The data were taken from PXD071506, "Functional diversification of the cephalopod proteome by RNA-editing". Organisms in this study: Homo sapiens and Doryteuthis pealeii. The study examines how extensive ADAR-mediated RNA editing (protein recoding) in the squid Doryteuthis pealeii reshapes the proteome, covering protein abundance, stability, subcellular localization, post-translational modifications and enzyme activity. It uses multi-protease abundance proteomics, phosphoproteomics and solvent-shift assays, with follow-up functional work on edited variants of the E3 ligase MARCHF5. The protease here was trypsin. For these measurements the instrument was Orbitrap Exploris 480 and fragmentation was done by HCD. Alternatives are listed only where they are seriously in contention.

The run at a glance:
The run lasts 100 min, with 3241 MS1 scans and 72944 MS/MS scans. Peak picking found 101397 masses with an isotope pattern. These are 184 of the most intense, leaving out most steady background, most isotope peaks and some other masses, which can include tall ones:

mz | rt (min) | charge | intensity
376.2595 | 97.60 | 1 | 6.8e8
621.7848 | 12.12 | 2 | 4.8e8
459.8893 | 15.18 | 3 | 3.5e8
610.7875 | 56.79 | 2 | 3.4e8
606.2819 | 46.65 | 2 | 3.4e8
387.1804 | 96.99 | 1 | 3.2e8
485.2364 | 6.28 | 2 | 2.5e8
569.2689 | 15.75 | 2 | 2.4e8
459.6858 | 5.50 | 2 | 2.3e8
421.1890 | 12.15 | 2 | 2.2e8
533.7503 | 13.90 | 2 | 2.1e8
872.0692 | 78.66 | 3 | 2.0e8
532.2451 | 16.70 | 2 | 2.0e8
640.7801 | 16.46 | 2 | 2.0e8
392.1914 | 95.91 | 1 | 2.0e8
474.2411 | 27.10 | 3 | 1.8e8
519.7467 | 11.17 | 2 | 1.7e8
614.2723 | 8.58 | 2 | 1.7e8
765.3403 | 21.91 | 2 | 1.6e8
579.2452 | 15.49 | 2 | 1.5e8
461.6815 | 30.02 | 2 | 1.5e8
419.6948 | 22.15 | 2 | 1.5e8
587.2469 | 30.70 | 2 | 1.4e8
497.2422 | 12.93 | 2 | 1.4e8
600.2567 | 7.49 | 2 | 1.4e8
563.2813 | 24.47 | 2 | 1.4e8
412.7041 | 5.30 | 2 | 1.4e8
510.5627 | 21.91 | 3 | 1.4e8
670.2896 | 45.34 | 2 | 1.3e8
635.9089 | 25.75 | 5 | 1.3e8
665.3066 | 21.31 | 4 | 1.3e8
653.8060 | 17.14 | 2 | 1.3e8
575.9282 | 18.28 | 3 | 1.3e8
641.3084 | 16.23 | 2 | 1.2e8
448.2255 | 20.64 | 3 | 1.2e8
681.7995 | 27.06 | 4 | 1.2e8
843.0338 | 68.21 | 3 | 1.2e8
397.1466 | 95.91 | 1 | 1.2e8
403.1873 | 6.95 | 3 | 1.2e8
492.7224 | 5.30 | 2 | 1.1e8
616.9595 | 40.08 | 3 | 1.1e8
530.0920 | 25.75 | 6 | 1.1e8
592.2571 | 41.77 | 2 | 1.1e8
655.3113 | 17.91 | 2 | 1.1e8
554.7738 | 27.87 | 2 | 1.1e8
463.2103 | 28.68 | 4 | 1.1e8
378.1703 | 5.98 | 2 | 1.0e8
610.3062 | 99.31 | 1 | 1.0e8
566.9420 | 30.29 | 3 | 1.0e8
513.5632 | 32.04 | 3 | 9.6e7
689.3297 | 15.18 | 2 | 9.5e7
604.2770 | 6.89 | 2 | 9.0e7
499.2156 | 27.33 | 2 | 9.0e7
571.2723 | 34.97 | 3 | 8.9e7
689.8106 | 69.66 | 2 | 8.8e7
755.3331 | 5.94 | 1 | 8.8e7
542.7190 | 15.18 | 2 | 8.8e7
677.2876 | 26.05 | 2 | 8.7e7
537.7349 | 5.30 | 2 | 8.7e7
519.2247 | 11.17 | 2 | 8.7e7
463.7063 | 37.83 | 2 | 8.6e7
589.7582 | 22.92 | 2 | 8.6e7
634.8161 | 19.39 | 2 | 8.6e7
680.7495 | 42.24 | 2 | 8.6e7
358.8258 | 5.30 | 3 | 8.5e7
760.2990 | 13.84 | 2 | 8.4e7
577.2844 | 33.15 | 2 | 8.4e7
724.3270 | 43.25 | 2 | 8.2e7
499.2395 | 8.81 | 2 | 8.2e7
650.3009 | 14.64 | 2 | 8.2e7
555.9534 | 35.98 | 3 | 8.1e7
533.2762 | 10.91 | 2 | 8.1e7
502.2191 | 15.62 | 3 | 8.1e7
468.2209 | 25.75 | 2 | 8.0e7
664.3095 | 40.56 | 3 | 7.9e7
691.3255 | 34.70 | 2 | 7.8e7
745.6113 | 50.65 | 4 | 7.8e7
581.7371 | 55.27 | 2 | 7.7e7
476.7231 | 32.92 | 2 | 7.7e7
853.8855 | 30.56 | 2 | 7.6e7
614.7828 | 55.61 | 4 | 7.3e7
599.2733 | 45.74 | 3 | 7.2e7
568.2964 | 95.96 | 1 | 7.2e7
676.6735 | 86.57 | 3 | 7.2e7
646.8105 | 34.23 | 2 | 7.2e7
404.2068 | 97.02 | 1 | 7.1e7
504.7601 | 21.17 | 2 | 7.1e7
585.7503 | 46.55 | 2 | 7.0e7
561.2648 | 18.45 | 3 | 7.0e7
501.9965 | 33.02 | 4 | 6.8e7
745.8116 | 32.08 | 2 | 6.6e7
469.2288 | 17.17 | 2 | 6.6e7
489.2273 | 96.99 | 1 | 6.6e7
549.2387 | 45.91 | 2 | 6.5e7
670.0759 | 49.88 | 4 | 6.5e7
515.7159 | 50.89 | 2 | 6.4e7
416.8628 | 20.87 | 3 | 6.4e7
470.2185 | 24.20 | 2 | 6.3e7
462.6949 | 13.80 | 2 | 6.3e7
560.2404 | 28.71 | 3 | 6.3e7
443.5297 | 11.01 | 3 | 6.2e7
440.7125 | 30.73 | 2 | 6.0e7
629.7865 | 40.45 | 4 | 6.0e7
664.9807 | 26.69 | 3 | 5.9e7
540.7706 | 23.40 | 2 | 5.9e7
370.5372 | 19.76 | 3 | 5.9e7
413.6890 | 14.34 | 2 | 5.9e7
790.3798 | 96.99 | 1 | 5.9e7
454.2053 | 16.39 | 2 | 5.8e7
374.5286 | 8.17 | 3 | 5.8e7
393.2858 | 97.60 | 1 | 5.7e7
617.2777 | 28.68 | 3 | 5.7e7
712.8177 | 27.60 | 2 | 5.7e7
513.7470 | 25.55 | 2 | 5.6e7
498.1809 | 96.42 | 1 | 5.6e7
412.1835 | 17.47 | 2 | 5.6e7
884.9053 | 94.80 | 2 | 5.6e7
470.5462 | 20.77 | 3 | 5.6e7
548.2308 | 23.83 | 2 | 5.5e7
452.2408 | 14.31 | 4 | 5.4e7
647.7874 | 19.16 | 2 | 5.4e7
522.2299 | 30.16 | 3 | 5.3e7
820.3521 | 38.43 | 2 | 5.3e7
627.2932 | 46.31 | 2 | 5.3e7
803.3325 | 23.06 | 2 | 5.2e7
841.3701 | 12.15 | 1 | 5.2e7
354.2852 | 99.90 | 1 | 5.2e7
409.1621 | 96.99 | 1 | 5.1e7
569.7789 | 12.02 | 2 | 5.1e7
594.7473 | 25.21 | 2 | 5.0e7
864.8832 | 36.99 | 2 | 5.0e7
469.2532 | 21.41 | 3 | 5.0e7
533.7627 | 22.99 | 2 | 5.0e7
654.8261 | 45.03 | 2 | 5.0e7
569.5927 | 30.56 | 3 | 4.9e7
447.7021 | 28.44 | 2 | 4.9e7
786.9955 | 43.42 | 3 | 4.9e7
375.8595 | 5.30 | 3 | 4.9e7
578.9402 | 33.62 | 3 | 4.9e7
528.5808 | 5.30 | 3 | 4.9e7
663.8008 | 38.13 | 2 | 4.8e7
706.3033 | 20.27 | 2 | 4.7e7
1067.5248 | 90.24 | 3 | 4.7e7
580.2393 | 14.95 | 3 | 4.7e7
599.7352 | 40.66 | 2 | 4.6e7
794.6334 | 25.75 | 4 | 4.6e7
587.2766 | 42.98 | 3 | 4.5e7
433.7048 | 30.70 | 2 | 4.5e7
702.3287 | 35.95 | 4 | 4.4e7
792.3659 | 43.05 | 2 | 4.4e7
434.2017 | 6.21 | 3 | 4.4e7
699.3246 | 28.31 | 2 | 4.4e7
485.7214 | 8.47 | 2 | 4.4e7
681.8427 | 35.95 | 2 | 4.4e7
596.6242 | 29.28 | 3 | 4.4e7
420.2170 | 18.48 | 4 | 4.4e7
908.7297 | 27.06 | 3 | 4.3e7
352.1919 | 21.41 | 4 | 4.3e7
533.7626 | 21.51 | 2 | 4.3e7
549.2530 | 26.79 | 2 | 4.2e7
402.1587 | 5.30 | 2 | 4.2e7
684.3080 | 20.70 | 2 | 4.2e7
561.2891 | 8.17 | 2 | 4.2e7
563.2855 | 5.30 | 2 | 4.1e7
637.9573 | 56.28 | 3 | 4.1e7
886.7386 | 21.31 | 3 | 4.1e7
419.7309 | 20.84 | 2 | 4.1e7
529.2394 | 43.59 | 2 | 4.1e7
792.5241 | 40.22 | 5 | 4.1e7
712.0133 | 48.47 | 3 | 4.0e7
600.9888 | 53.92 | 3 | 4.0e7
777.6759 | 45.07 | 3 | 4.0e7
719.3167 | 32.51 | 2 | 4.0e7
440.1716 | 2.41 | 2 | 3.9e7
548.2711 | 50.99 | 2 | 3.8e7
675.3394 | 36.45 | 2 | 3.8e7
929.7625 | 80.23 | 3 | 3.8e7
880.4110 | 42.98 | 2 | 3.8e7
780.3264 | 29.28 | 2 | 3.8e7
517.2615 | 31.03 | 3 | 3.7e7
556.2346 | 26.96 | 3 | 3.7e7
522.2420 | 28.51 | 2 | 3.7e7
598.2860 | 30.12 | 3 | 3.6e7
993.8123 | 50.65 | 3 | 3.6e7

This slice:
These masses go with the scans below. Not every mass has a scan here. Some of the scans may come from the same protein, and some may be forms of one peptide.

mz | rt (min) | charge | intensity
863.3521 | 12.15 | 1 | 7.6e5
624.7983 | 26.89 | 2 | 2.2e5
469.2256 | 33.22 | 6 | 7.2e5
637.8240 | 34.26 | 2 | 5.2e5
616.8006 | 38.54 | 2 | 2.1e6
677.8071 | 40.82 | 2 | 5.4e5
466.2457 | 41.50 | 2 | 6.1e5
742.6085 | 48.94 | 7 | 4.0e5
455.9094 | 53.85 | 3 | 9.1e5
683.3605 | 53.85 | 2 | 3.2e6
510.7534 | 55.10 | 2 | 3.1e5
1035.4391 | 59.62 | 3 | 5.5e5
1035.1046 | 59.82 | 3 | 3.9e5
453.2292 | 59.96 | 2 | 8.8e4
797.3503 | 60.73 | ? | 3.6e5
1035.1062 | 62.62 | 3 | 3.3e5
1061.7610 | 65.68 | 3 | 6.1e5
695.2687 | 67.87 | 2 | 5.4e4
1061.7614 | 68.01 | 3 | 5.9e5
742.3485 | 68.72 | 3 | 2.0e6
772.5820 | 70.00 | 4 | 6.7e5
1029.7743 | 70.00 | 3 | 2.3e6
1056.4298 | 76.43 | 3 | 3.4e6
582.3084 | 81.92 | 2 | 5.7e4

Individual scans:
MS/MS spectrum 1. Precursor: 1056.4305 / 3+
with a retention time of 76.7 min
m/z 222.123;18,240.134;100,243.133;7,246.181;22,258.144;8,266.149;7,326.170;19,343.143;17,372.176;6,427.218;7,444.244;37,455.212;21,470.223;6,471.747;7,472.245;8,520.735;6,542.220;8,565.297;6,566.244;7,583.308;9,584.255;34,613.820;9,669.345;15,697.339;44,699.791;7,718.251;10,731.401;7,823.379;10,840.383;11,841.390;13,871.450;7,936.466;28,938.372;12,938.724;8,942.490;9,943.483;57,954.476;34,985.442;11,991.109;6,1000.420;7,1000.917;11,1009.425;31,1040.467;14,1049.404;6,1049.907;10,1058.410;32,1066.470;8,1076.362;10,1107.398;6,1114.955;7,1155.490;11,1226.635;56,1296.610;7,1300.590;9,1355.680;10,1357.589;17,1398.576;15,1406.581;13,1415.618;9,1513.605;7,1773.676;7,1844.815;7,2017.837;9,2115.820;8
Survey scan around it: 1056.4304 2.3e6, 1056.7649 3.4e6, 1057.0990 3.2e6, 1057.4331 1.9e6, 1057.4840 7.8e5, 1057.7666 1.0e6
Candidate: EKPDLEELPMNMEDNEDAES[+79.9663]TKS[+79.9663]EVK, more likely than not, 75%; else EKPDLEELPMNMEDNEDAEST[+79.9663]KS[+79.9663]EVK, less likely, 20%
Peak annotations under the best match: 240.13 -> b2-H2O+, 697.34 -> internal-PDLEEL, 444.24 -> y4-H3PO4+, 954.48 -> b8+, 584.26 -> internal-PDLEE, 1058.41 -> y18-H3PO4++, 936.47 -> b8-H2O+, 246.18 -> y2+, 455.21 -> internal-PDLE, 326.17 -> internal-PDL, 343.14 -> internal-PMN, 1398.58 -> y12-H3PO4+, 1040.47 -> y9-H3PO4+, 841.39 -> b7+, 1406.58 -> y24-H3PO4++, 1155.49 -> y10-H3PO4+, 840.38 -> y7-H3PO4+, 718.25 -> internal-PMNMED, 823.38 -> b7-H2O+, 583.31 -> b5+, 258.14 -> b2+, 542.22 -> y4+, 2115.82 -> y18-H3PO4+, 1296.61 -> b11+, 1513.61 -> y13-H3PO4+, 1114.96 -> y19-H3PO4++, 699.79 -> y12-H3PO4++, 1773.68 -> y15-H3PO4+, 243.13 -> internal-LE, 565.30 -> b5-H2O+, 1107.40 -> y18++, 470.22 -> b4+, 520.74 -> y9-H3PO4++, 372.18 -> internal-LEE

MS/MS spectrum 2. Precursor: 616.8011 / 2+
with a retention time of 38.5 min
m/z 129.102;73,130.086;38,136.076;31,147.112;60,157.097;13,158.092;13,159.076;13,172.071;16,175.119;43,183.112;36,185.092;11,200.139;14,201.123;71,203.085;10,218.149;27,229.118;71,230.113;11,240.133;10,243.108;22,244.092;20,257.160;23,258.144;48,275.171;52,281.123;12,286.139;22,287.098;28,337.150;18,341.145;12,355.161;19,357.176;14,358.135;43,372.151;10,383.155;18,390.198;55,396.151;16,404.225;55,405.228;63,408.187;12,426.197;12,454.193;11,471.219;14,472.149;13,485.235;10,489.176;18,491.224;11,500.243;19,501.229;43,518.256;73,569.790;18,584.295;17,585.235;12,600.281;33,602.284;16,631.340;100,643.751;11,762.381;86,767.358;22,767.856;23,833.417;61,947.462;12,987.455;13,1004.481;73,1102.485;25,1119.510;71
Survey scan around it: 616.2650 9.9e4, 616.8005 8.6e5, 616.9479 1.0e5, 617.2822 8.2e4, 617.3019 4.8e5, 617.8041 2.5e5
Candidate: IDGNAMIQDQK, almost certain, 99%
Peak annotations: 631.34 -> y5+, 762.38 -> y6+, 518.26 -> y4+, 1004.48 -> y9+, 129.10 -> y1-H2O+, 1119.51 -> y10+, 201.12 -> a2+, 229.12 -> b2+, 833.42 -> y7+, 147.11 -> y1+, 390.20 -> y3+, 275.17 -> y2+, 258.14 -> a3+, 358.14 -> internal-DGNA, 501.23 -> y4-NH3+, 130.09 -> y1-NH3+, 287.10 -> internal-DGN, 1102.49 -> y10-NH3+, 257.16 -> y2-H2O+, 243.11 -> internal-GNA, 286.14 -> b3+, 244.09 -> internal-QD, 500.24 -> y4-H2O+, 383.16 -> b4-NH3+, 172.07 -> internal-GN, 471.22 -> b5+, 357.18 -> internal-IQD, 987.46 -> y9-NH3+, 585.24 -> b6-NH3+, 947.46 -> y8+, 454.19 -> b5-NH3+, 372.15 -> internal-QDQ, 203.09 -> internal-AM, 485.24 -> internal-IQDQ

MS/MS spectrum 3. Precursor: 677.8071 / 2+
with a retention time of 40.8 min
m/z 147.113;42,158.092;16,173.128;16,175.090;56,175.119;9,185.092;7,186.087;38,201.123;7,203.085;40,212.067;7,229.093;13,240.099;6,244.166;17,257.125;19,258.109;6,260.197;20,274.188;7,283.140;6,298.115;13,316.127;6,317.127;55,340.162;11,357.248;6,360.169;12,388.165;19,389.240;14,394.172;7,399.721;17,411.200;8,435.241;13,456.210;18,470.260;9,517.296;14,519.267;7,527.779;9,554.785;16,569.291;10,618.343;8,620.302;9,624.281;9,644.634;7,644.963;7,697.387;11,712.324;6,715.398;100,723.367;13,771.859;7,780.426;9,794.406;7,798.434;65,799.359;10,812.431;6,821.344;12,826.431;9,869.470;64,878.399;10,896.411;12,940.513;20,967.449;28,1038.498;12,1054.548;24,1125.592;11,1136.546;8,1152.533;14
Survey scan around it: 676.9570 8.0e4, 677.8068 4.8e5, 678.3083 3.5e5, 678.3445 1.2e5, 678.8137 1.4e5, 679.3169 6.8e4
Candidate: MANAAT[+79.9663]PTQEIK, almost certain, 99%
Peak annotations: 715.40 -> y6+, 798.43 -> y7-H3PO4+, 869.47 -> y8-H3PO4+, 175.09 -> a2+, 317.13 -> b3+, 147.11 -> y1+, 203.09 -> b2+, 186.09 -> internal-AN, 967.45 -> y8+, 1054.55 -> y10-H3PO4+, 260.20 -> y2+, 940.51 -> y9-H3PO4+, 388.17 -> b4+, 257.13 -> internal-ANA, 456.21 -> internal-PTQE, 399.72 -> y7-H3PO4++, 158.09 -> internal-AN-CO, 517.30 -> y4+, 1152.53 -> y10+, 389.24 -> y3+, 435.24 -> y8-H3PO4++, 360.17 -> a4+, 896.41 -> y7+, 1125.59 -> y11-H3PO4+, 697.39 -> y6-H2O+, 569.29 -> internal-PTQEI, 878.40 -> y7-H2O+, 527.78 -> y10-H3PO4++, 618.34 -> y5+, 240.10 -> internal-QE-H2O, 258.11 -> internal-QE

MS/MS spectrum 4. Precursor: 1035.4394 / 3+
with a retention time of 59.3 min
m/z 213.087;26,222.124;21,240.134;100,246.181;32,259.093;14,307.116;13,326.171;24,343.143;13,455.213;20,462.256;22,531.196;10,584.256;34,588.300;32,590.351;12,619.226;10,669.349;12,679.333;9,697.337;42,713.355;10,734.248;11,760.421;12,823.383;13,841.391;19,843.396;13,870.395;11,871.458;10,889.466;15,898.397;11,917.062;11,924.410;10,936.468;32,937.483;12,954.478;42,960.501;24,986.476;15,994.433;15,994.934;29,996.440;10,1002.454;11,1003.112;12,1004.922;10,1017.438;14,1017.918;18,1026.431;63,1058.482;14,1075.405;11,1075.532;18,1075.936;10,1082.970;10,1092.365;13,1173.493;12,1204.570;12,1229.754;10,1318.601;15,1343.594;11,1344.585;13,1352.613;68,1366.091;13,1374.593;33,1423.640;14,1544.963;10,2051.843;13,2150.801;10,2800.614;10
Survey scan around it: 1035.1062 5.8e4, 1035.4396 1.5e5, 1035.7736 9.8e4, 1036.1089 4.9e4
Candidate: EKPDLEELPMNM[+15.9949]EDNEDAES[+79.9663]TKSEVK picked at isotope +1, about even, 50%; else EKPDLEELPM[+15.9949]NMEDNEDAES[+79.9663]TKSEVK picked at isotope +1, less likely, 25%; else EKPDLEELPM[+15.9949]NMEDNEDAEST[+79.9663]KSEVK picked at isotope +1, less likely, 15%
Peak annotations under the best match: 240.13 -> b2-H2O+, 1026.43 -> y18-H3PO4++, 697.34 -> internal-PDLEEL, 954.48 -> b8+, 584.26 -> internal-PDLEE, 1374.59 -> y24-H3PO4++, 246.18 -> y2+, 936.47 -> b8-H2O+, 213.09 -> internal-PD, 326.17 -> internal-PDL, 960.50 -> y9-H3PO4+, 462.26 -> y4+, 455.21 -> internal-PDLE, 841.39 -> b7+, 1075.53 -> y10-H3PO4+, 889.47 -> y8-H3PO4+, 1318.60 -> y12-H3PO4+, 259.09 -> internal-EE, 1058.48 -> y9+, 2051.84 -> y18-H3PO4+, 343.14 -> internal-PMN, 823.38 -> b7-H2O+, 1173.49 -> y10+, 1204.57 -> y11-H3PO4+, 590.35 -> y5+, 760.42 -> y7-H3PO4+, 1075.41 -> y18++, 734.25 -> internal-PMNM[+15.9949]ED, 1002.45 -> p-H3PO4+++, 1082.97 -> y19-H3PO4++, 619.23 -> internal-PMNM[+15.9949]E

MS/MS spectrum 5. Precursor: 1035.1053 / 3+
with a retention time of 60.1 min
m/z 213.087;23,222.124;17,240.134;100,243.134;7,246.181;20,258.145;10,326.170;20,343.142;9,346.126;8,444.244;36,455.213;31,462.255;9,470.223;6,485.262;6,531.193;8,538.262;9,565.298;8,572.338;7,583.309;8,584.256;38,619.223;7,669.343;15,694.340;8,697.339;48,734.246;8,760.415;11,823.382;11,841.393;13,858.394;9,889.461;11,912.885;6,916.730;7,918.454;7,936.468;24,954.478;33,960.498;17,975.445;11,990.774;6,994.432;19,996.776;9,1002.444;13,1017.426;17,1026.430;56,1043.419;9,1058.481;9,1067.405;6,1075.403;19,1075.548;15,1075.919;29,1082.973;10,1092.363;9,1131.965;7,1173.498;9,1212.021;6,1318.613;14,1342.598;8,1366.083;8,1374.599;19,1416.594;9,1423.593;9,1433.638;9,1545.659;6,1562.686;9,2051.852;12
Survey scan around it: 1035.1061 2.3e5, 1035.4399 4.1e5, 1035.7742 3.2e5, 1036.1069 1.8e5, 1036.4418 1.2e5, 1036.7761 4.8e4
Candidate: EKPDLEELPMNM[+15.9949]EDNEDAESTKS[+79.9663]EVK, more likely than not, 70%; else EKPDLEELPMNM[+15.9949]EDNEDAES[+79.9663]TKSEVK, less likely, 20%; else EKPDLEELPMNM[+15.9949]EDNEDAEST[+79.9663]KSEVK, less likely, 5%
Peak annotations under the best match: 240.13 -> b2-H2O+, 1026.43 -> y18-H3PO4++, 697.34 -> internal-PDLEEL, 584.26 -> internal-PDLEE, 444.24 -> y4-H3PO4+, 954.48 -> b8+, 455.21 -> internal-PDLE, 936.47 -> b8-H2O+, 213.09 -> internal-PD, 326.17 -> internal-PDL, 246.18 -> y2+, 1374.60 -> y24-H3PO4++, 1075.40 -> y18++, 960.50 -> y9-H3PO4+, 1075.55 -> y10-H3PO4+, 1318.61 -> y12-H3PO4+, 841.39 -> b7+, 1002.44 -> p-H3PO4+++, 2051.85 -> y18-H3PO4+, 889.46 -> y8-H3PO4+, 823.38 -> b7-H2O+, 760.42 -> y7-H3PO4+, 258.15 -> b2+, 1082.97 -> y19-H3PO4++, 538.26 -> y10-H3PO4++, 1058.48 -> y9+, 1433.64 -> y13-H3PO4+, 858.39 -> y7+, 1416.59 -> y12+, 1562.69 -> y14-H3PO4+, 343.14 -> internal-PMN, 1423.59 -> y24++, 1043.42 -> y18-CH4SO++, 1173.50 -> y10+, 734.25 -> internal-PMNM[+15.9949]ED, 583.31 -> b5+, 565.30 -> b5-H2O+, 694.34 -> b6-H2O+, 619.22 -> internal-PMNM[+15.9949]E, 572.34 -> y5-H3PO4+, 1131.97 -> y19++, 243.13 -> internal-LE, 1212.02 -> y21-H3PO4++, 470.22 -> b4+, 485.26 -> internal-LEEL

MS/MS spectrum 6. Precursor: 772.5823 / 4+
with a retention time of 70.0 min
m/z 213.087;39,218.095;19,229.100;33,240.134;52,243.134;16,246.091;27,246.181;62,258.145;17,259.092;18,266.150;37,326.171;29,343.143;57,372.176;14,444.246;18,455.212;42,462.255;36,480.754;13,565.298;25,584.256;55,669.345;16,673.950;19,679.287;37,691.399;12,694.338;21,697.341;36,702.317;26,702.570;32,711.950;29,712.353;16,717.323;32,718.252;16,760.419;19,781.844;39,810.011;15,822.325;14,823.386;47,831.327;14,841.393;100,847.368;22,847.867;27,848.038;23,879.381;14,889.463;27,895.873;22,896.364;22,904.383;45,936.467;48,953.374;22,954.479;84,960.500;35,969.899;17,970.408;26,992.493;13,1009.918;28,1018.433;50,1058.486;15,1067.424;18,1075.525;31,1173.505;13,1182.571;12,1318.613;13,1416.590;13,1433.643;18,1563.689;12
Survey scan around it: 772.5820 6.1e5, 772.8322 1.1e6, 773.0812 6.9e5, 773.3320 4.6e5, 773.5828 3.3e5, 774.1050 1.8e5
Candidate: EKPDLEELPMNMEDNEDAES[+79.9663]TKSEVK, almost certain, 98%
Peak annotations: 841.39 -> b7+, 954.48 -> b8+, 246.18 -> y2+, 343.14 -> internal-PMN, 584.26 -> internal-PDLEE, 240.13 -> b2-H2O+, 1018.43 -> y18-H3PO4++, 936.47 -> b8-H2O+, 823.39 -> b7-H2O+, 904.38 -> y16-H3PO4++, 455.21 -> internal-PDLE, 781.84 -> y14-H3PO4++, 213.09 -> internal-PD, 697.34 -> internal-PDLEEL, 462.26 -> y4+, 960.50 -> y9-H3PO4+, 229.10 -> internal-PM, 717.32 -> y13-H3PO4++, 1075.53 -> y10-H3PO4+, 326.17 -> internal-PDL, 711.95 -> y18+++, 246.09 -> internal-MN, 889.46 -> y8-H3PO4+, 847.87 -> y15-H3PO4++ iso1, 970.41 -> y8-NH3+, 565.30 -> b5-H2O+, 847.37 -> y15-H3PO4++, 953.37 -> y16++, 694.34 -> b6-H2O+, 760.42 -> y7-H3PO4+, 218.10 -> internal-MN-CO, 444.25 -> y4-H2O+, 1067.42 -> y18++, 1433.64 -> y13-H3PO4+, 259.09 -> internal-EE, 258.15 -> b2+, 969.90 -> y17-H3PO4++, 243.13 -> internal-LE, 712.35 -> b6+, 718.25 -> internal-PMNMED, 1058.49 -> y9+, 372.18 -> internal-LEE, 822.33 -> y14-NH3++, 480.75 -> y9-H3PO4++, 1318.61 -> y12-H3PO4+, 1173.51 -> y10+, 1416.59 -> y12+, 1182.57 -> b10+, 691.40 -> y6+

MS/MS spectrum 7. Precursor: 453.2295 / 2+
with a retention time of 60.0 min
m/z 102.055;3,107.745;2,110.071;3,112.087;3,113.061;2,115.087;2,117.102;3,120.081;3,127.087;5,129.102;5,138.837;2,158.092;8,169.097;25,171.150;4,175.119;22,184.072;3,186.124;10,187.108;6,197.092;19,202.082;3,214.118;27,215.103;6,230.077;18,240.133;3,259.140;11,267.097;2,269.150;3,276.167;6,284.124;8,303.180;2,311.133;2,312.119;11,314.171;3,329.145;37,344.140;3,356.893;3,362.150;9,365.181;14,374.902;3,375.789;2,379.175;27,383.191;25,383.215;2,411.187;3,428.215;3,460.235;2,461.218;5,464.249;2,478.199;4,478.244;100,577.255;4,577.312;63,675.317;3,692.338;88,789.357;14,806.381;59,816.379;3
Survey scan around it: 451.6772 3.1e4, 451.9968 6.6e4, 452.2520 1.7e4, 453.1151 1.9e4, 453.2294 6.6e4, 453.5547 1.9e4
Candidate: VNDVVCTR, almost certain, 99%
Peak annotations: 478.24 -> y4+, 692.34 -> y6+, 577.31 -> y5+, 806.38 -> y7+, 329.15 -> b3+, 214.12 -> b2+, 379.18 -> y3+, 175.12 -> y1+, 197.09 -> b2-NH3+, 230.08 -> internal-ND, 789.36 -> y7-NH3+, 312.12 -> b3-NH3+, 259.14 -> y2-NH3+, 186.12 -> a2+, 362.15 -> y3-NH3+, 158.09 -> y1-NH3+, 187.11 -> internal-DV-CO, 276.17 -> y2+, 215.10 -> internal-DV, 461.22 -> y4-NH3+, 411.19 -> b4-NH3+, 675.32 -> y6-NH3+, 112.09 -> R-NH3 immonium, 314.17 -> internal-DVV, 428.22 -> b4+, 202.08 -> internal-ND-CO, 311.13 -> b3-H2O+, 460.24 -> y4-H2O+

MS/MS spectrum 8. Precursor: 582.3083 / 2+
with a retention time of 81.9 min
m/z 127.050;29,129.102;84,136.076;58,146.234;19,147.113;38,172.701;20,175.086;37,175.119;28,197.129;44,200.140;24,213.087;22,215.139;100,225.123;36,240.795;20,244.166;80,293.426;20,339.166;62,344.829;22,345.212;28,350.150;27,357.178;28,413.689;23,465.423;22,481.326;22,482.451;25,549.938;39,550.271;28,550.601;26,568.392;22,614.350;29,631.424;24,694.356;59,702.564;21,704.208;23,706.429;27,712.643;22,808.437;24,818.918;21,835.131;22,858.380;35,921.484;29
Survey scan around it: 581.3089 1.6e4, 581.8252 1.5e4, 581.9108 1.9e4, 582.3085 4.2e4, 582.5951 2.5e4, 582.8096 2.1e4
Candidate: no peptide assigned

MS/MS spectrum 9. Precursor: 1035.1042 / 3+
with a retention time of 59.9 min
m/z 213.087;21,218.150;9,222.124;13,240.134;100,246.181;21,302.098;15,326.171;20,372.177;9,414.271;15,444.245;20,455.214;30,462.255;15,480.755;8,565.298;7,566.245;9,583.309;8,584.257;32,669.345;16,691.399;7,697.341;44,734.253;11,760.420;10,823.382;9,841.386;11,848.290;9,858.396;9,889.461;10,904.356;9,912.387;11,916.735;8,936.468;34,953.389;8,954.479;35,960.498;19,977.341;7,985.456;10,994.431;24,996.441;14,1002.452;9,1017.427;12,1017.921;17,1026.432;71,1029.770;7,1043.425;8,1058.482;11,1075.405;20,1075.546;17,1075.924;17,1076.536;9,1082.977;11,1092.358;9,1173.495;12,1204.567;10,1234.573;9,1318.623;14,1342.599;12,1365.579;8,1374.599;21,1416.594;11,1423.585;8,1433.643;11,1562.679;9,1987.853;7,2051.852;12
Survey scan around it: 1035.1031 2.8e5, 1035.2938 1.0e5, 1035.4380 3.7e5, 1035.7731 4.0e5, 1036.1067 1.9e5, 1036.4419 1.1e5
Against scan 6, this peptide measures about 15.99 Da heavier. The peaks in common include scan 6's b7+, b8+, y2+, y4+, y6+, y9+, y10+ and y12+.
Candidate: EKPDLEELPMNM[+15.9949]EDNEDAES[+79.9663]TKSEVK, highly likely, 90%; else EKPDLEELPM[+15.9949]NMEDNEDAES[+79.9663]TKSEVK, less likely, 5%
Peak annotations under the best match: 240.13 -> b2-H2O+, 1026.43 -> y18-H3PO4++, 697.34 -> internal-PDLEEL, 954.48 -> b8+, 936.47 -> b8-H2O+, 584.26 -> internal-PDLEE, 455.21 -> internal-PDLE, 246.18 -> y2+, 1374.60 -> y24-H3PO4++, 213.09 -> internal-PD, 326.17 -> internal-PDL, 444.25 -> y4-H2O+, 960.50 -> y9-H3PO4+, 462.26 -> y4+, 1318.62 -> y12-H3PO4+, 2051.85 -> y18-H3PO4+, 1173.50 -> y10+, 912.39 -> y16-H3PO4++, 734.25 -> internal-PMNM[+15.9949]ED, 1433.64 -> y13-H3PO4+, 1082.98 -> y19-H3PO4++, 841.39 -> b7+, 1058.48 -> y9+, 1416.59 -> y12+, 760.42 -> y7-H3PO4+, 889.46 -> y8-H3PO4+, 1204.57 -> y11-H3PO4+, 372.18 -> internal-LEE, 1562.68 -> y14-H3PO4+, 823.38 -> b7-H2O+, 1002.45 -> p-H3PO4+++, 904.36 -> y15++, 858.40 -> y7+, 583.31 -> b5+, 480.76 -> y9-H3PO4++, 1423.59 -> y24++, 691.40 -> y6+, 565.30 -> b5-H2O+

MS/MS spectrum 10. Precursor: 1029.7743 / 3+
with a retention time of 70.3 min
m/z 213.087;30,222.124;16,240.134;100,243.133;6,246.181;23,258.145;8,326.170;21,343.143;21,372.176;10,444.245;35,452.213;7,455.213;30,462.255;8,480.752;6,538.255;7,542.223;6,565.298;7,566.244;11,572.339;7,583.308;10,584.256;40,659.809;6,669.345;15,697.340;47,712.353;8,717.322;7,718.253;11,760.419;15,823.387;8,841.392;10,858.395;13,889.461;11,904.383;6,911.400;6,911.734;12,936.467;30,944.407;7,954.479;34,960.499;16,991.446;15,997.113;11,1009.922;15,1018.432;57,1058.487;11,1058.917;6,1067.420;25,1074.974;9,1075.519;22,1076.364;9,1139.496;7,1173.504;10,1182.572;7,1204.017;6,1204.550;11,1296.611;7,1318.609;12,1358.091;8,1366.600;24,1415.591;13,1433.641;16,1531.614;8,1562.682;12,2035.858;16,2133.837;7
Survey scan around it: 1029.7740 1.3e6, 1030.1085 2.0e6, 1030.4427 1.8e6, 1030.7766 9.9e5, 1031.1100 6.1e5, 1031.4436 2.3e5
The same neutral mass as scan 6, at another charge and at about the same time. A modification may sit on another residue here, which would move the fragments between the two sites. The peaks in common include that scan's b2+, b6+, b7+, b8+, b10+, y2+, y10+ and y18++.
Candidate: EKPDLEELPMNMEDNEDAESTKS[+79.9663]EVK, highly likely, 95%
Peak annotations: 240.13 -> b2-H2O+, 1018.43 -> y18-H3PO4++, 697.34 -> internal-PDLEEL, 584.26 -> internal-PDLEE, 444.25 -> y4-H3PO4+, 954.48 -> b8+, 213.09 -> internal-PD, 455.21 -> internal-PDLE, 936.47 -> b8-H2O+, 1067.42 -> y18++, 1366.60 -> y24-H3PO4++, 246.18 -> y2+, 1075.52 -> y10-H3PO4+, 326.17 -> internal-PDL, 343.14 -> internal-PMN, 2035.86 -> y18-H3PO4+, 1433.64 -> y13-H3PO4+, 960.50 -> y9-H3PO4+, 760.42 -> y7-H3PO4+, 858.40 -> y7+, 1415.59 -> y24++, 1562.68 -> y14-H3PO4+, 1318.61 -> y12-H3PO4+, 718.25 -> internal-PMNMED, 997.11 -> p-H3PO4+++, 889.46 -> y8-H3PO4+, 841.39 -> b7+, 583.31 -> b5+, 1173.50 -> y10+, 372.18 -> internal-LEE, 1074.97 -> y19-H3PO4++, 258.15 -> b2+, 1531.61 -> y13+, 823.39 -> b7-H2O+, 712.35 -> b6+, 1296.61 -> b11+, 572.34 -> y5-H3PO4+, 1182.57 -> b10+, 452.21 -> b4-H2O+, 565.30 -> b5-H2O+, 2133.84 -> y18+, 717.32 -> y13-H3PO4++, 1139.50 -> y20-H3PO4++, 1204.02 -> y21-H3PO4++, 542.22 -> y4+, 659.81 -> y12-H3PO4++, 243.13 -> internal-LE, 904.38 -> y16-H3PO4++, 1058.92 -> y18-NH3++, 480.75 -> y9-H3PO4++

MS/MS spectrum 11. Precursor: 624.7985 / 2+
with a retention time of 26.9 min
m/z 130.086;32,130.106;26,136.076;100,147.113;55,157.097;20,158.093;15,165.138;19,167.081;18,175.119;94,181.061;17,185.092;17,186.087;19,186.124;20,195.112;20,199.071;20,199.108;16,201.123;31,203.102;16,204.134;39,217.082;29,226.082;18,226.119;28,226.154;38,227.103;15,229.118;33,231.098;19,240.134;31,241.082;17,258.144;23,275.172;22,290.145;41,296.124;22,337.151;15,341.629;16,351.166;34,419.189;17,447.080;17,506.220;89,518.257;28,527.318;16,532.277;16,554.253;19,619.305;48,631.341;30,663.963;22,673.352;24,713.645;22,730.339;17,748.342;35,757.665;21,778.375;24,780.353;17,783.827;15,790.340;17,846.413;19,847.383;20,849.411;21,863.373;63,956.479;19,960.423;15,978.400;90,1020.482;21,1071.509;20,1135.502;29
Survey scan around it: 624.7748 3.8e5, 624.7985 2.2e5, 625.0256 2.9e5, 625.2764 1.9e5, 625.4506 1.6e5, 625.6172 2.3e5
Compared with scan 2, the neutral mass is about 15.99 Da heavier. Shared peaks include that scan's b2+, y1+, y2+, y4+ and y5+. Shifted by that mass: scan 2's y6+ to 778.38, y7+ to 849.41, y9+ to 1020.48, y10+ to 1135.50.
Candidate: IDGNAM[+15.9949]IQDQK, almost certain, 99%
Peak annotations: 147.11 -> y1+, 229.12 -> b2+, 130.09 -> y1-NH3+, 201.12 -> a2+, 631.34 -> y5+, 1135.50 -> y10+, 518.26 -> y4+, 778.38 -> y6+, 258.14 -> a3+, 275.17 -> y2+, 849.41 -> y7+, 1020.48 -> y9+, 1071.51 -> y10-CH4SO+, 956.48 -> y9-CH4SO+, 554.25 -> b6-CH4SO+

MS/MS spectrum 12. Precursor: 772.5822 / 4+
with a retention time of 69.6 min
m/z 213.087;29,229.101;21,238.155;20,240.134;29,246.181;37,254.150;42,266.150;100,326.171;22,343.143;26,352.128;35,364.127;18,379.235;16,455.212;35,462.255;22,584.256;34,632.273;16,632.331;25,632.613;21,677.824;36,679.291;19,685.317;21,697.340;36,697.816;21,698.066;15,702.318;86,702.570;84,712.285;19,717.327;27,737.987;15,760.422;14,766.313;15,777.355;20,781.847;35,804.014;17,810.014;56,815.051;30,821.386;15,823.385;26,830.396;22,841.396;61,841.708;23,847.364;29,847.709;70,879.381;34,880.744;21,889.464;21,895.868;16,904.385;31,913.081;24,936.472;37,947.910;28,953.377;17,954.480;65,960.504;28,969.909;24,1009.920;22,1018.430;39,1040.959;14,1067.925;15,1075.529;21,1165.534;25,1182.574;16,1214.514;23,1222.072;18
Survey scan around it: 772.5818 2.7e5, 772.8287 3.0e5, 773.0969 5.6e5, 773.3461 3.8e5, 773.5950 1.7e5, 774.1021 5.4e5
The same precursor as scan 6 and at about the same time. Shared peaks include scan 6's b7+, b8+, b10+, y2+, y4+ and y16++.
Candidate: EKPDLEELPMNMEDNEDAES[+79.9663]TKSEVK, more likely than not, 70%; else EKPDLEELPMNMEDNEDAEST[+79.9663]KSEVK, less likely, 25%
Peak annotations under the best match: 954.48 -> b8+, 841.40 -> b7+, 1018.43 -> y18-H3PO4++, 246.18 -> y2+, 936.47 -> b8-H2O+, 697.34 -> internal-PDLEEL, 781.85 -> y14-H3PO4++, 455.21 -> internal-PDLE, 584.26 -> internal-PDLEE, 904.39 -> y16-H3PO4++, 240.13 -> b2-H2O+, 847.36 -> y15-H3PO4++, 960.50 -> y9-H3PO4+, 717.33 -> y13-H3PO4++, 823.39 -> b7-H2O+, 343.14 -> internal-PMN, 969.91 -> y17-H3PO4++, 326.17 -> internal-PDL, 462.26 -> y4+, 1075.53 -> y10-H3PO4+, 889.46 -> y8-H3PO4+, 953.38 -> y16++, 1182.57 -> b10+, 766.31 -> y13++, 760.42 -> y7-H3PO4+

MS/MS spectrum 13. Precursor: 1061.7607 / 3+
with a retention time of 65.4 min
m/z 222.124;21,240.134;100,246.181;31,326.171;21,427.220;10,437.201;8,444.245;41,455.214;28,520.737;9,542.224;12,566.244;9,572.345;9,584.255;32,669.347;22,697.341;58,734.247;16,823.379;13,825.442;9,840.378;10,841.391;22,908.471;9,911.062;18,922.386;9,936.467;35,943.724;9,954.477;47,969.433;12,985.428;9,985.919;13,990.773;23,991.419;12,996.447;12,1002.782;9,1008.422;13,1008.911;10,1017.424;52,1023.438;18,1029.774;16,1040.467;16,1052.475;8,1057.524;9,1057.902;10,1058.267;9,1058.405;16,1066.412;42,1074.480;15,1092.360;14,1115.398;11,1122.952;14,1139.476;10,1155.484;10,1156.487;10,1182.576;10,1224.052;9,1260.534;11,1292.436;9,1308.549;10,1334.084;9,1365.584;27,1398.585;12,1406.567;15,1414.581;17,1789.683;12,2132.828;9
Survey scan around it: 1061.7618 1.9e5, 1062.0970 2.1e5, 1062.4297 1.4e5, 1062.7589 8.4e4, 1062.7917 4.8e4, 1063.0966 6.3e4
Against scan 9, the neutral mass is about 79.97 Da heavier. Shared peaks include scan 9's b7+, b8+ and y2+. Moved by the same mass: scan 9's y4+ to 542.22.
Candidate: EKPDLEELPMNM[+15.9949]EDNEDAES[+79.9663]TKS[+79.9663]EVK, more likely than not, 80%; else EKPDLEELPMNM[+15.9949]EDNEDAEST[+79.9663]KS[+79.9663]EVK, less likely, 15%
Peak annotations under the best match: 240.13 -> b2-H2O+, 697.34 -> internal-PDLEEL, 954.48 -> b8+, 1066.41 -> y18-H3PO4++, 444.25 -> y4-H3PO4+, 936.47 -> b8-H2O+, 584.26 -> internal-PDLEE, 246.18 -> y2+, 455.21 -> internal-PDLE, 841.39 -> b7+, 326.17 -> internal-PDL, 1023.44 -> b17++, 1414.58 -> y24-H3PO4++, 734.25 -> internal-PMNM[+15.9949]ED, 1040.47 -> y9-H3PO4+, 1122.95 -> y19-H3PO4++, 823.38 -> b7-H2O+, 1398.59 -> y12-H3PO4+, 969.43 -> y8-H3PO4+, 1789.68 -> y15-H3PO4+, 542.22 -> y4+, 1115.40 -> y18++, 1156.49 -> y10-H3PO4+ iso1, 1308.55 -> y22-H3PO4++, 840.38 -> y7-H3PO4+, 1182.58 -> b10+, 1155.48 -> y10-H3PO4+, 520.74 -> y9-H3PO4++, 572.35 -> y5-H3PO4+

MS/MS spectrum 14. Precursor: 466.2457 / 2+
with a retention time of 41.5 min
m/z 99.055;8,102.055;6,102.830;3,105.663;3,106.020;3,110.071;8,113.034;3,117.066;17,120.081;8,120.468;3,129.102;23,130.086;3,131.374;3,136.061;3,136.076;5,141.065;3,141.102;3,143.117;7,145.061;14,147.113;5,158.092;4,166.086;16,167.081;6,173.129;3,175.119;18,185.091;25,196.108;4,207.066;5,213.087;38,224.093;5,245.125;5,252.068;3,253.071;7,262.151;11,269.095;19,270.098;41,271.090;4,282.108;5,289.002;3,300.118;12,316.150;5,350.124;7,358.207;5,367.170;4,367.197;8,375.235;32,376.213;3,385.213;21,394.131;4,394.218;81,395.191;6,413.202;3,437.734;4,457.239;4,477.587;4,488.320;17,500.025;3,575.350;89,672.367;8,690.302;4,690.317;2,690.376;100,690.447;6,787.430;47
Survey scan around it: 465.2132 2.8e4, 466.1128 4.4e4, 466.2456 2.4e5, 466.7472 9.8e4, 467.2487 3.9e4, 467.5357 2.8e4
Candidate: GSPDSILSR, almost certain, 99%
Peak annotations: 690.38 -> y6+, 575.35 -> y5+, 394.22 -> y7++, 787.43 -> y7+, 213.09 -> internal-PD, 375.24 -> y3+, 185.09 -> internal-SP, 385.21 -> y7-H2O++, 175.12 -> y1+, 117.07 -> a2+, 488.32 -> y4+, 145.06 -> b2+, 300.12 -> internal-SPD, 262.15 -> y2+, 672.37 -> y6-H2O+, 167.08 -> internal-SP-H2O, 316.15 -> internal-DSI, 245.13 -> y2-NH3+, 282.11 -> internal-SPD-H2O, 358.21 -> y3-NH3+, 437.73 -> y8++, 158.09 -> y1-NH3+, 457.24 -> p-H2O++, 413.20 -> internal-PDSI

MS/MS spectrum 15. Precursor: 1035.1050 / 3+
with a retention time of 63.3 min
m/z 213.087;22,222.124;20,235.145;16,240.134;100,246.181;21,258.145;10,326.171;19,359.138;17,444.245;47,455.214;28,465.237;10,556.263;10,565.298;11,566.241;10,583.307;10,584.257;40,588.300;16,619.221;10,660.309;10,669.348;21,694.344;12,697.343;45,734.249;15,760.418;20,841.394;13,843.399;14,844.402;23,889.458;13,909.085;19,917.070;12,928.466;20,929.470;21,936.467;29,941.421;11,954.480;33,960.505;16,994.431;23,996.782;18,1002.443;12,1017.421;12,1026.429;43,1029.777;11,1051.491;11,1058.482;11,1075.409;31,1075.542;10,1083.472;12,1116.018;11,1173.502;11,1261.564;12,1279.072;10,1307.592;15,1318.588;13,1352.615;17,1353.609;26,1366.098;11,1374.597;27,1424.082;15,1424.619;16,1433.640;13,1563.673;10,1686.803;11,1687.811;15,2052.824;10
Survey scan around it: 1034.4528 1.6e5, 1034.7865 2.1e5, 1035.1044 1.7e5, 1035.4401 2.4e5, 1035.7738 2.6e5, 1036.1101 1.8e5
Candidate: EKPDLEELPM[+15.9949]NMEDNEDAESTKS[+79.9663]EVK, about even, 45%; else EKPDLEELPMNM[+15.9949]EDNEDAESTKS[+79.9663]EVK, about even, 40%
Peak annotations under the best match: 240.13 -> b2-H2O+, 444.25 -> y4-H3PO4+, 697.34 -> internal-PDLEEL, 1026.43 -> y18-H3PO4++, 584.26 -> internal-PDLEE, 954.48 -> b8+, 1075.41 -> y18++, 936.47 -> b8-H2O+, 455.21 -> internal-PDLE, 1374.60 -> y24-H3PO4++, 213.09 -> internal-PD, 246.18 -> y2+, 760.42 -> y7-H3PO4+, 326.17 -> internal-PDL, 359.14 -> internal-PM[+15.9949]N, 960.51 -> y9-H3PO4+, 734.25 -> internal-PM[+15.9949]NMED, 1433.64 -> y13-H3PO4+, 889.46 -> y8-H3PO4+, 841.39 -> b7+, 1002.44 -> p-H3PO4+++, 694.34 -> b6-H2O+, 1058.48 -> y9+, 1173.50 -> y10+, 565.30 -> b5-H2O+, 583.31 -> b5+, 619.22 -> internal-PM[+15.9949]NME, 258.15 -> b2+

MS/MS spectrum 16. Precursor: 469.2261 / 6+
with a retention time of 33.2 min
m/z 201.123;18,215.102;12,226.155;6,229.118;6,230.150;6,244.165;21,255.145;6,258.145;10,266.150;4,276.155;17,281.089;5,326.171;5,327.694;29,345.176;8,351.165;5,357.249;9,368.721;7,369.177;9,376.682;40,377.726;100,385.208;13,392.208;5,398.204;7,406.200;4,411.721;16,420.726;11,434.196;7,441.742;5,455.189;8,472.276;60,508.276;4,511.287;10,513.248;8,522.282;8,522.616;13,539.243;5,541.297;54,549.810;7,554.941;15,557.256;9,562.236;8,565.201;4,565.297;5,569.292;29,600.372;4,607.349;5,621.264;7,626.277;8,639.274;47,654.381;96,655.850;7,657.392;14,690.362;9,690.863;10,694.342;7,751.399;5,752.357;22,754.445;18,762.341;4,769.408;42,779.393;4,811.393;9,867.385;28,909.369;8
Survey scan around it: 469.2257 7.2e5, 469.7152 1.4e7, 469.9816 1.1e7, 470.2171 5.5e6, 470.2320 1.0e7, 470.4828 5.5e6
Candidate: no confident match

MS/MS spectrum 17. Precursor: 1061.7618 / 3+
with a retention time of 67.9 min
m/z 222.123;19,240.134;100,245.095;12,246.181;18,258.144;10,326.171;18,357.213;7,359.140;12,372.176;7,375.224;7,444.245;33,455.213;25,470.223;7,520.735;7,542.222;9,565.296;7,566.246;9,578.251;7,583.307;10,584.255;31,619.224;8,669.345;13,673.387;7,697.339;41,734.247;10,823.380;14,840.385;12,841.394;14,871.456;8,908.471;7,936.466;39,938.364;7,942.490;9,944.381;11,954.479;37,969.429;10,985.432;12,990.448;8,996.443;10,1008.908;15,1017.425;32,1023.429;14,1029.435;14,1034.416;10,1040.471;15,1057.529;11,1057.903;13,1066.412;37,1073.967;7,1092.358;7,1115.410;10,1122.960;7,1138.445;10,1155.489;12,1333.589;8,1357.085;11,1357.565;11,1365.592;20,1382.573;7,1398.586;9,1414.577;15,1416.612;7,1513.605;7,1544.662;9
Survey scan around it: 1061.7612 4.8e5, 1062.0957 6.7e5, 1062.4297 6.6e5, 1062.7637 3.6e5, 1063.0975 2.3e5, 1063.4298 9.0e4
Against scan 9, this peptide measures about 79.97 Da heavier. The peaks in common include that scan's b5+, b7+, b8+ and y2+. Shifted by that mass: that scan's y4+ to 542.22, y7+ to 938.36, y9+ to 1138.45.
Candidate: EKPDLEELPM[+15.9949]NMEDNEDAES[+79.9663]TKS[+79.9663]EVK, about even, 55%; else EKPDLEELPMNM[+15.9949]EDNEDAES[+79.9663]TKS[+79.9663]EVK, about even, 40%
Peak annotations under the best match: 240.13 -> b2-H2O+, 697.34 -> internal-PDLEEL, 936.47 -> b8-H2O+, 1066.41 -> y18-H3PO4++, 954.48 -> b8+, 444.25 -> y4-H3PO4+, 584.26 -> internal-PDLEE, 455.21 -> internal-PDLE, 326.17 -> internal-PDL, 246.18 -> y2+, 1414.58 -> y24-H3PO4++, 1040.47 -> y9-H3PO4+, 823.38 -> b7-H2O+, 841.39 -> b7+, 1023.43 -> b17++, 359.14 -> internal-PM[+15.9949]N, 245.10 -> internal-PM[+15.9949], 1155.49 -> y10-H3PO4+, 840.39 -> y7-H3PO4+, 583.31 -> b5+, 734.25 -> internal-PM[+15.9949]NMED, 258.14 -> b2+, 1138.45 -> y9+, 1115.41 -> y18++, 969.43 -> y8-H3PO4+, 542.22 -> y4+, 1398.59 -> y12-H3PO4+, 619.22 -> internal-PM[+15.9949]NME, 470.22 -> b4+, 375.22 -> y3+, 357.21 -> y3-H2O+, 1513.61 -> y13-H3PO4+, 938.36 -> y7+, 520.74 -> y9-H3PO4++, 372.18 -> internal-LEE, 565.30 -> b5-H2O+, 673.39 -> y6-H3PO4+, 578.25 -> y10-H3PO4++, 1122.96 -> y19-H3PO4++

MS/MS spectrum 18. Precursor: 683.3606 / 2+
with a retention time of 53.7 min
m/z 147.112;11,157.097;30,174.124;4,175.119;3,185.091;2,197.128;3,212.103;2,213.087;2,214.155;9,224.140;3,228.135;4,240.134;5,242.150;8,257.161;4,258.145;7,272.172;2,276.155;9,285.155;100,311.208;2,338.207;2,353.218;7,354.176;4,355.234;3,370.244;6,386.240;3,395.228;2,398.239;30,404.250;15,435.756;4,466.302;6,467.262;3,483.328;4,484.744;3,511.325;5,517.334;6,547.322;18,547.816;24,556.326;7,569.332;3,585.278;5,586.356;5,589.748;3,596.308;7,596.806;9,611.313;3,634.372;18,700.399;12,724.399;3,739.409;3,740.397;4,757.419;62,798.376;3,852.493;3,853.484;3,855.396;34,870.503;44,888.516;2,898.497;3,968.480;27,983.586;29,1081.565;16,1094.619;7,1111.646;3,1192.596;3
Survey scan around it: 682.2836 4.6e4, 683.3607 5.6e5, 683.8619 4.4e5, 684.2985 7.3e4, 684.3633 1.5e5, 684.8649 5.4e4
Candidate: GVQLLGNS[+79.9663]IKEK, almost certain, 99%
Peak annotations: 285.16 -> b3+, 757.42 -> y7-H3PO4+, 870.50 -> y8-H3PO4+, 855.40 -> y7+, 398.24 -> b4+, 157.10 -> b2+, 983.59 -> y9-H3PO4+, 968.48 -> y8+, 634.37 -> p-H3PO4++, 1081.57 -> y9+, 404.25 -> y3+, 700.40 -> y6-H3PO4+, 147.11 -> y1+, 214.16 -> internal-QL-CO, 596.81 -> y10-NH3++, 276.16 -> y2+, 242.15 -> internal-QL, 596.31 -> y10-H2O++, 258.15 -> y2-H2O+, 556.33 -> y10-H3PO4++, 517.33 -> y4+, 370.24 -> a4+, 586.36 -> y5-H3PO4+, 511.33 -> b5+, 483.33 -> a5+, 228.14 -> internal-VQ, 257.16 -> a3+, 435.76 -> y8-H3PO4++, 798.38 -> y6+, 386.24 -> y3-H2O+, 484.74 -> y8++, 1192.60 -> y10-NH3+, 1111.65 -> y10-H3PO4+, 355.23 -> internal-QLL

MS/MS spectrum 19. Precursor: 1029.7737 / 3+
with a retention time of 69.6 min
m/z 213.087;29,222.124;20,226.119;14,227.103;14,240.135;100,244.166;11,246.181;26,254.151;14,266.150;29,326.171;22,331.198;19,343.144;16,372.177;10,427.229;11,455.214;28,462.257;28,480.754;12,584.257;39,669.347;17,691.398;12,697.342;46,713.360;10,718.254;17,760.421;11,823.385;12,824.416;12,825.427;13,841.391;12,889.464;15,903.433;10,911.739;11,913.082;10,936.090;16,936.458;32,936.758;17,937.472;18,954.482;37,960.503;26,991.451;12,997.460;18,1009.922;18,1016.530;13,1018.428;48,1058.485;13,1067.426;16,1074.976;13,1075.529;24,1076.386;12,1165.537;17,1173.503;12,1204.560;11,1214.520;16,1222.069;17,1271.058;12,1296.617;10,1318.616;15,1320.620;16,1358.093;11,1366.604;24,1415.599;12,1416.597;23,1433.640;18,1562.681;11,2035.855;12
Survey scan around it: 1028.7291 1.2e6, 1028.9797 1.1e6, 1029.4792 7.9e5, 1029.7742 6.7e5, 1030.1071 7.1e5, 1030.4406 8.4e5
Same neutral mass as scan 6, at another charge and at about the same time. Shared peaks include that scan's b8+, y2+, y4+, y6+, y9+, y10+, y12+ and y18++.
Candidate: EKPDLEELPMNMEDNEDAES[+79.9663]TKSEVK, highly likely, 95%
Peak annotations: 240.14 -> b2-H2O+, 1018.43 -> y18-H3PO4++, 697.34 -> internal-PDLEEL, 584.26 -> internal-PDLEE, 954.48 -> b8+, 936.46 -> b8-H2O+, 213.09 -> internal-PD, 455.21 -> internal-PDLE, 462.26 -> y4+, 246.18 -> y2+, 960.50 -> y9-H3PO4+, 1075.53 -> y10-H3PO4+, 1366.60 -> y24-H3PO4++, 1416.60 -> y12+, 326.17 -> internal-PDL, 1433.64 -> y13-H3PO4+, 1165.54 -> b10-NH3+, 718.25 -> internal-PMNMED, 343.14 -> internal-PMN, 1067.43 -> y18++, 1318.62 -> y12-H3PO4+, 889.46 -> y8-H3PO4+, 227.10 -> b4-NH3++, 1074.98 -> y19-H3PO4++, 1058.49 -> y9+, 2035.86 -> y18-H3PO4+, 841.39 -> b7+, 1173.50 -> y10+, 691.40 -> y6+, 480.75 -> y9-H3PO4++, 1415.60 -> y24++, 823.39 -> b7-H2O+, 1562.68 -> y14-H3PO4+, 1204.56 -> y11-H3PO4+, 760.42 -> y7-H3PO4+, 372.18 -> internal-LEE, 1296.62 -> b11+

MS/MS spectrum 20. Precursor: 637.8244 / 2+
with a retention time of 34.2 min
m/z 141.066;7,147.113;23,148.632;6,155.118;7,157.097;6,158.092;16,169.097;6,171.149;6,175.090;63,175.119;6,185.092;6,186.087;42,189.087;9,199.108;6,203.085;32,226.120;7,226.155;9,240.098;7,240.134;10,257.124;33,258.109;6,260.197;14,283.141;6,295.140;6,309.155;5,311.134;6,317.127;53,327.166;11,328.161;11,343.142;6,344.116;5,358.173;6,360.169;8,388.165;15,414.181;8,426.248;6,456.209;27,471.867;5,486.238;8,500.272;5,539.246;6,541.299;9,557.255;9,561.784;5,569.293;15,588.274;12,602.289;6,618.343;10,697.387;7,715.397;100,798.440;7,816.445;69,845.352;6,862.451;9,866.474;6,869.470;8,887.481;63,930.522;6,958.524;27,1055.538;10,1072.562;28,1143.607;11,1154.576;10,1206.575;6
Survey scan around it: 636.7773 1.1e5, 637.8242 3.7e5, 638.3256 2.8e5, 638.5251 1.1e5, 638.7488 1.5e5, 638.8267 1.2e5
Relative to scan 3, this peptide measures about 79.97 Da lighter. Shared peaks include scan 3's b2+, b3+, b4+, y1+, y2+, y5+ and y6+. Moved by the same mass: scan 3's y7+ to 816.45, y8+ to 887.48, y10+ to 1072.56.
Candidate: MANAATPTQEIK, almost certain, 99%
Peak annotations: 715.40 -> y6+, 816.45 -> y7+, 175.09 -> a2+, 887.48 -> y8+, 317.13 -> b3+, 186.09 -> internal-AN, 257.12 -> internal-ANA, 203.09 -> b2+, 1072.56 -> y10+, 456.21 -> internal-PTQE, 958.52 -> y9+, 147.11 -> y1+, 158.09 -> internal-AN-CO, 388.17 -> b4+, 569.29 -> internal-PTQEI, 260.20 -> y2+, 327.17 -> internal-PTQ, 328.16 -> internal-ANAA, 1143.61 -> y11+, 618.34 -> y5+, 1055.54 -> y10-NH3+, 869.47 -> y8-H2O+, 360.17 -> a4+, 798.44 -> y7-H2O+, 697.39 -> y6-H2O+, 240.10 -> internal-QE-H2O, 358.17 -> internal-NAAT, 258.11 -> internal-QE, 199.11 -> internal-TP, 500.27 -> y4-NH3+, 309.16 -> internal-PTQ-H2O

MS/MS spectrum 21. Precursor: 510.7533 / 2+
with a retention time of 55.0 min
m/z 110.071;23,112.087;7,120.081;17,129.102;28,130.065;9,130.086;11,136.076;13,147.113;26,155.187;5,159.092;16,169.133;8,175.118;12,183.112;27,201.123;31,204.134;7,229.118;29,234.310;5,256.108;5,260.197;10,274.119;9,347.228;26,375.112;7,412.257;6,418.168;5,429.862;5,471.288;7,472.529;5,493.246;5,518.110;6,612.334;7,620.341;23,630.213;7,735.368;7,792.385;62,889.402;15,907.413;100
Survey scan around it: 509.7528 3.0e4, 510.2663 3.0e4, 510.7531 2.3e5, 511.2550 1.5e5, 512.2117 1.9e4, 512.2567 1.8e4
Candidate: IDGDSWSIK, almost certain, 99%
Peak annotations: 907.41 -> y8+, 792.39 -> y7+, 201.12 -> a2+, 229.12 -> b2+, 129.10 -> y1-H2O+, 147.11 -> y1+, 347.23 -> y3+, 620.34 -> y5+, 159.09 -> W immonium, 889.40 -> y8-H2O+, 130.09 -> y1-NH3+, 260.20 -> y2+, 274.12 -> internal-SW, 375.11 -> internal-DGDS, 735.37 -> y6+, 256.11 -> internal-SW-H2O

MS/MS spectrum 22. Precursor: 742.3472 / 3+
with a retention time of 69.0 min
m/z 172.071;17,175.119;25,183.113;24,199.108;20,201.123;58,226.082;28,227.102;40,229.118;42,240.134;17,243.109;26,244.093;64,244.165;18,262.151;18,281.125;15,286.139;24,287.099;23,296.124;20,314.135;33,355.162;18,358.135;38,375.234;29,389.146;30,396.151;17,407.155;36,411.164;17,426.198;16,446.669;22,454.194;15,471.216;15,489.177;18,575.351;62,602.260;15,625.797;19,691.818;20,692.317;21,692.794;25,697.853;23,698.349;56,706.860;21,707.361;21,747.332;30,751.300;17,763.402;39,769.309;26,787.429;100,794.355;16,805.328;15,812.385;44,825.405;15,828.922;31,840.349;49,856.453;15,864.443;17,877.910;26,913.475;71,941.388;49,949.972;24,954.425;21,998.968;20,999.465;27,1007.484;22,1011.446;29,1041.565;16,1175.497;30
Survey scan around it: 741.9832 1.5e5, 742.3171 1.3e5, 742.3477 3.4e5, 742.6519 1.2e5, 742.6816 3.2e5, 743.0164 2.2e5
Against scan 2, this peptide measures about 992.43 Da heavier. Recurring here: that scan's b2+, b3+ and b5+.
Candidate: IDGNAMIQDQKGS[+79.9663]PDSILSR, almost certain, 99%
Peak annotations: 787.43 -> y7+, 913.48 -> y9-H3PO4+, 244.09 -> internal-QD, 575.35 -> y5+, 201.12 -> a2+, 812.39 -> y14++, 229.12 -> b2+, 763.40 -> y14-H3PO4++, 358.14 -> internal-DGNA, 828.92 -> y15-H3PO4++, 747.33 -> y13-NH3++, 375.23 -> y3+, 1011.45 -> y9+, 999.47 -> y18++ iso1, 243.11 -> internal-GNA, 877.91 -> y15++, 175.12 -> y1+, 949.97 -> y18-H3PO4++, 286.14 -> b3+, 287.10 -> internal-DGN, 1007.48 -> y19-H3PO4++, 707.36 -> y13-H3PO4++ iso1, 706.86 -> y13-H3PO4++, 692.32 -> y12++ iso1, 954.43 -> y8+, 691.82 -> y12++, 998.97 -> y18++, 625.80 -> y11-NH3++, 262.15 -> y2+, 172.07 -> internal-GN, 864.44 -> y16-H3PO4++, 1041.57 -> y10-H3PO4+, 454.19 -> b5-NH3+, 856.45 -> y8-H3PO4+, 602.26 -> b6+, 471.22 -> b5+

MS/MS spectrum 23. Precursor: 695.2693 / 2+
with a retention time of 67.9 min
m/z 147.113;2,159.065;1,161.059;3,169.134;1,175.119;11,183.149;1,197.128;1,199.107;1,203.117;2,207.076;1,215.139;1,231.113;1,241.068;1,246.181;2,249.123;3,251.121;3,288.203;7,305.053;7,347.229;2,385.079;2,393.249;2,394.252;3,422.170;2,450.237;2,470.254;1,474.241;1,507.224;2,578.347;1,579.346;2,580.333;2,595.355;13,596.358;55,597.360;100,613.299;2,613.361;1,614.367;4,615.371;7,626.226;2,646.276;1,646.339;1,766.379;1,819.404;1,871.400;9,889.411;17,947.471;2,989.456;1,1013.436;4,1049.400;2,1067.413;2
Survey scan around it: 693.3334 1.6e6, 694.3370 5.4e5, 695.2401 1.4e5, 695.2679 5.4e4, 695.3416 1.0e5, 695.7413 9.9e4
Candidate: unassigned

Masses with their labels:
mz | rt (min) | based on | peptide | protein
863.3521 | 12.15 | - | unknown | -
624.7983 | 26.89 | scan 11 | IDGNAM[+15.9949]IQDQK | Sodium/calcium exchanger regulatory protein 1 (C4N147)
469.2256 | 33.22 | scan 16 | unknown | -
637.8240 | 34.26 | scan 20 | MANAATPTQEIK | Sodium/calcium exchanger regulatory protein 1 (C4N147)
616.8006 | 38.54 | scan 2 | IDGNAMIQDQK | Sodium/calcium exchanger regulatory protein 1 (C4N147)
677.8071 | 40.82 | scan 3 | MANAAT[+79.9663]PTQEIK | Sodium/calcium exchanger regulatory protein 1 (C4N147)
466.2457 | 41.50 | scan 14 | GSPDSILSR | Sodium/calcium exchanger regulatory protein 1 (C4N147)
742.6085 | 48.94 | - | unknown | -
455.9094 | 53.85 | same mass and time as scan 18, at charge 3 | GVQLLGNS[+79.9663]IKEK | Synaptotagmin (Q25393)
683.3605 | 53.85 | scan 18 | GVQLLGNS[+79.9663]IKEK | Synaptotagmin (Q25393)
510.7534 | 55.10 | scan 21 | IDGDSWSIK | Sodium/calcium exchanger regulatory protein 1 (C4N147)
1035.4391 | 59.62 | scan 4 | EKPDLEELPMNM[+15.9949]EDNEDAES[+79.9663]TKSEVK picked at isotope +1 (site uncertain) | a variant or close relative of Synaptotagmin (Q25393)
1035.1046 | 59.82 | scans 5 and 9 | EKPDLEELPMNM[+15.9949]EDNEDAES[+79.9663]TKSEVK (site uncertain) | a variant or close relative of Synaptotagmin (Q25393)
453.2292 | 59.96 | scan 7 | VNDVVCTR | Sodium/calcium exchanger regulatory protein 1 (C4N147)
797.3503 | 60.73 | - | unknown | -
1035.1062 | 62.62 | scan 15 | EKPDLEELPM[+15.9949]NMEDNEDAESTKS[+79.9663]EVK (site uncertain) | a variant or close relative of Synaptotagmin (Q25393)
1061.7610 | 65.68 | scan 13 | EKPDLEELPMNM[+15.9949]EDNEDAES[+79.9663]TKS[+79.9663]EVK (site uncertain) | a variant or close relative of Synaptotagmin (Q25393)
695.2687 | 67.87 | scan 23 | unknown | -
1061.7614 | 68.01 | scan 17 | EKPDLEELPM[+15.9949]NMEDNEDAES[+79.9663]TKS[+79.9663]EVK (site uncertain) | a variant or close relative of Synaptotagmin (Q25393)
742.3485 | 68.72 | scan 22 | IDGNAMIQDQKGS[+79.9663]PDSILSR | Sodium/calcium exchanger regulatory protein 1 (C4N147)
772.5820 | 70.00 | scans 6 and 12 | EKPDLEELPMNMEDNEDAES[+79.9663]TKSEVK | a variant or close relative of Synaptotagmin (Q25393)
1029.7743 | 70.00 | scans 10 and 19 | EKPDLEELPMNMEDNEDAESTKS[+79.9663]EVK | a variant or close relative of Synaptotagmin (Q25393)
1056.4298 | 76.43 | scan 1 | EKPDLEELPMNMEDNEDAES[+79.9663]TKS[+79.9663]EVK (site uncertain) | a variant or close relative of Synaptotagmin (Q25393)
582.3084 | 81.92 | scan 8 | unknown | -

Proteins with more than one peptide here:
- Scans 1, 4, 5, 6, 9, 10, 12, 13, 15, 17, 18 and 19: 2 peptides of Synaptotagmin (Q25393, Doryteuthis pealeii) or of its close relatives.
- Scans 2, 3, 7, 11, 14, 20, 21 and 22: 6 peptides of Sodium/calcium exchanger regulatory protein 1 (C4N147, Doryteuthis pealeii). These scans cover residues 33-53, 87-106 and 119-126 of its 132 residues.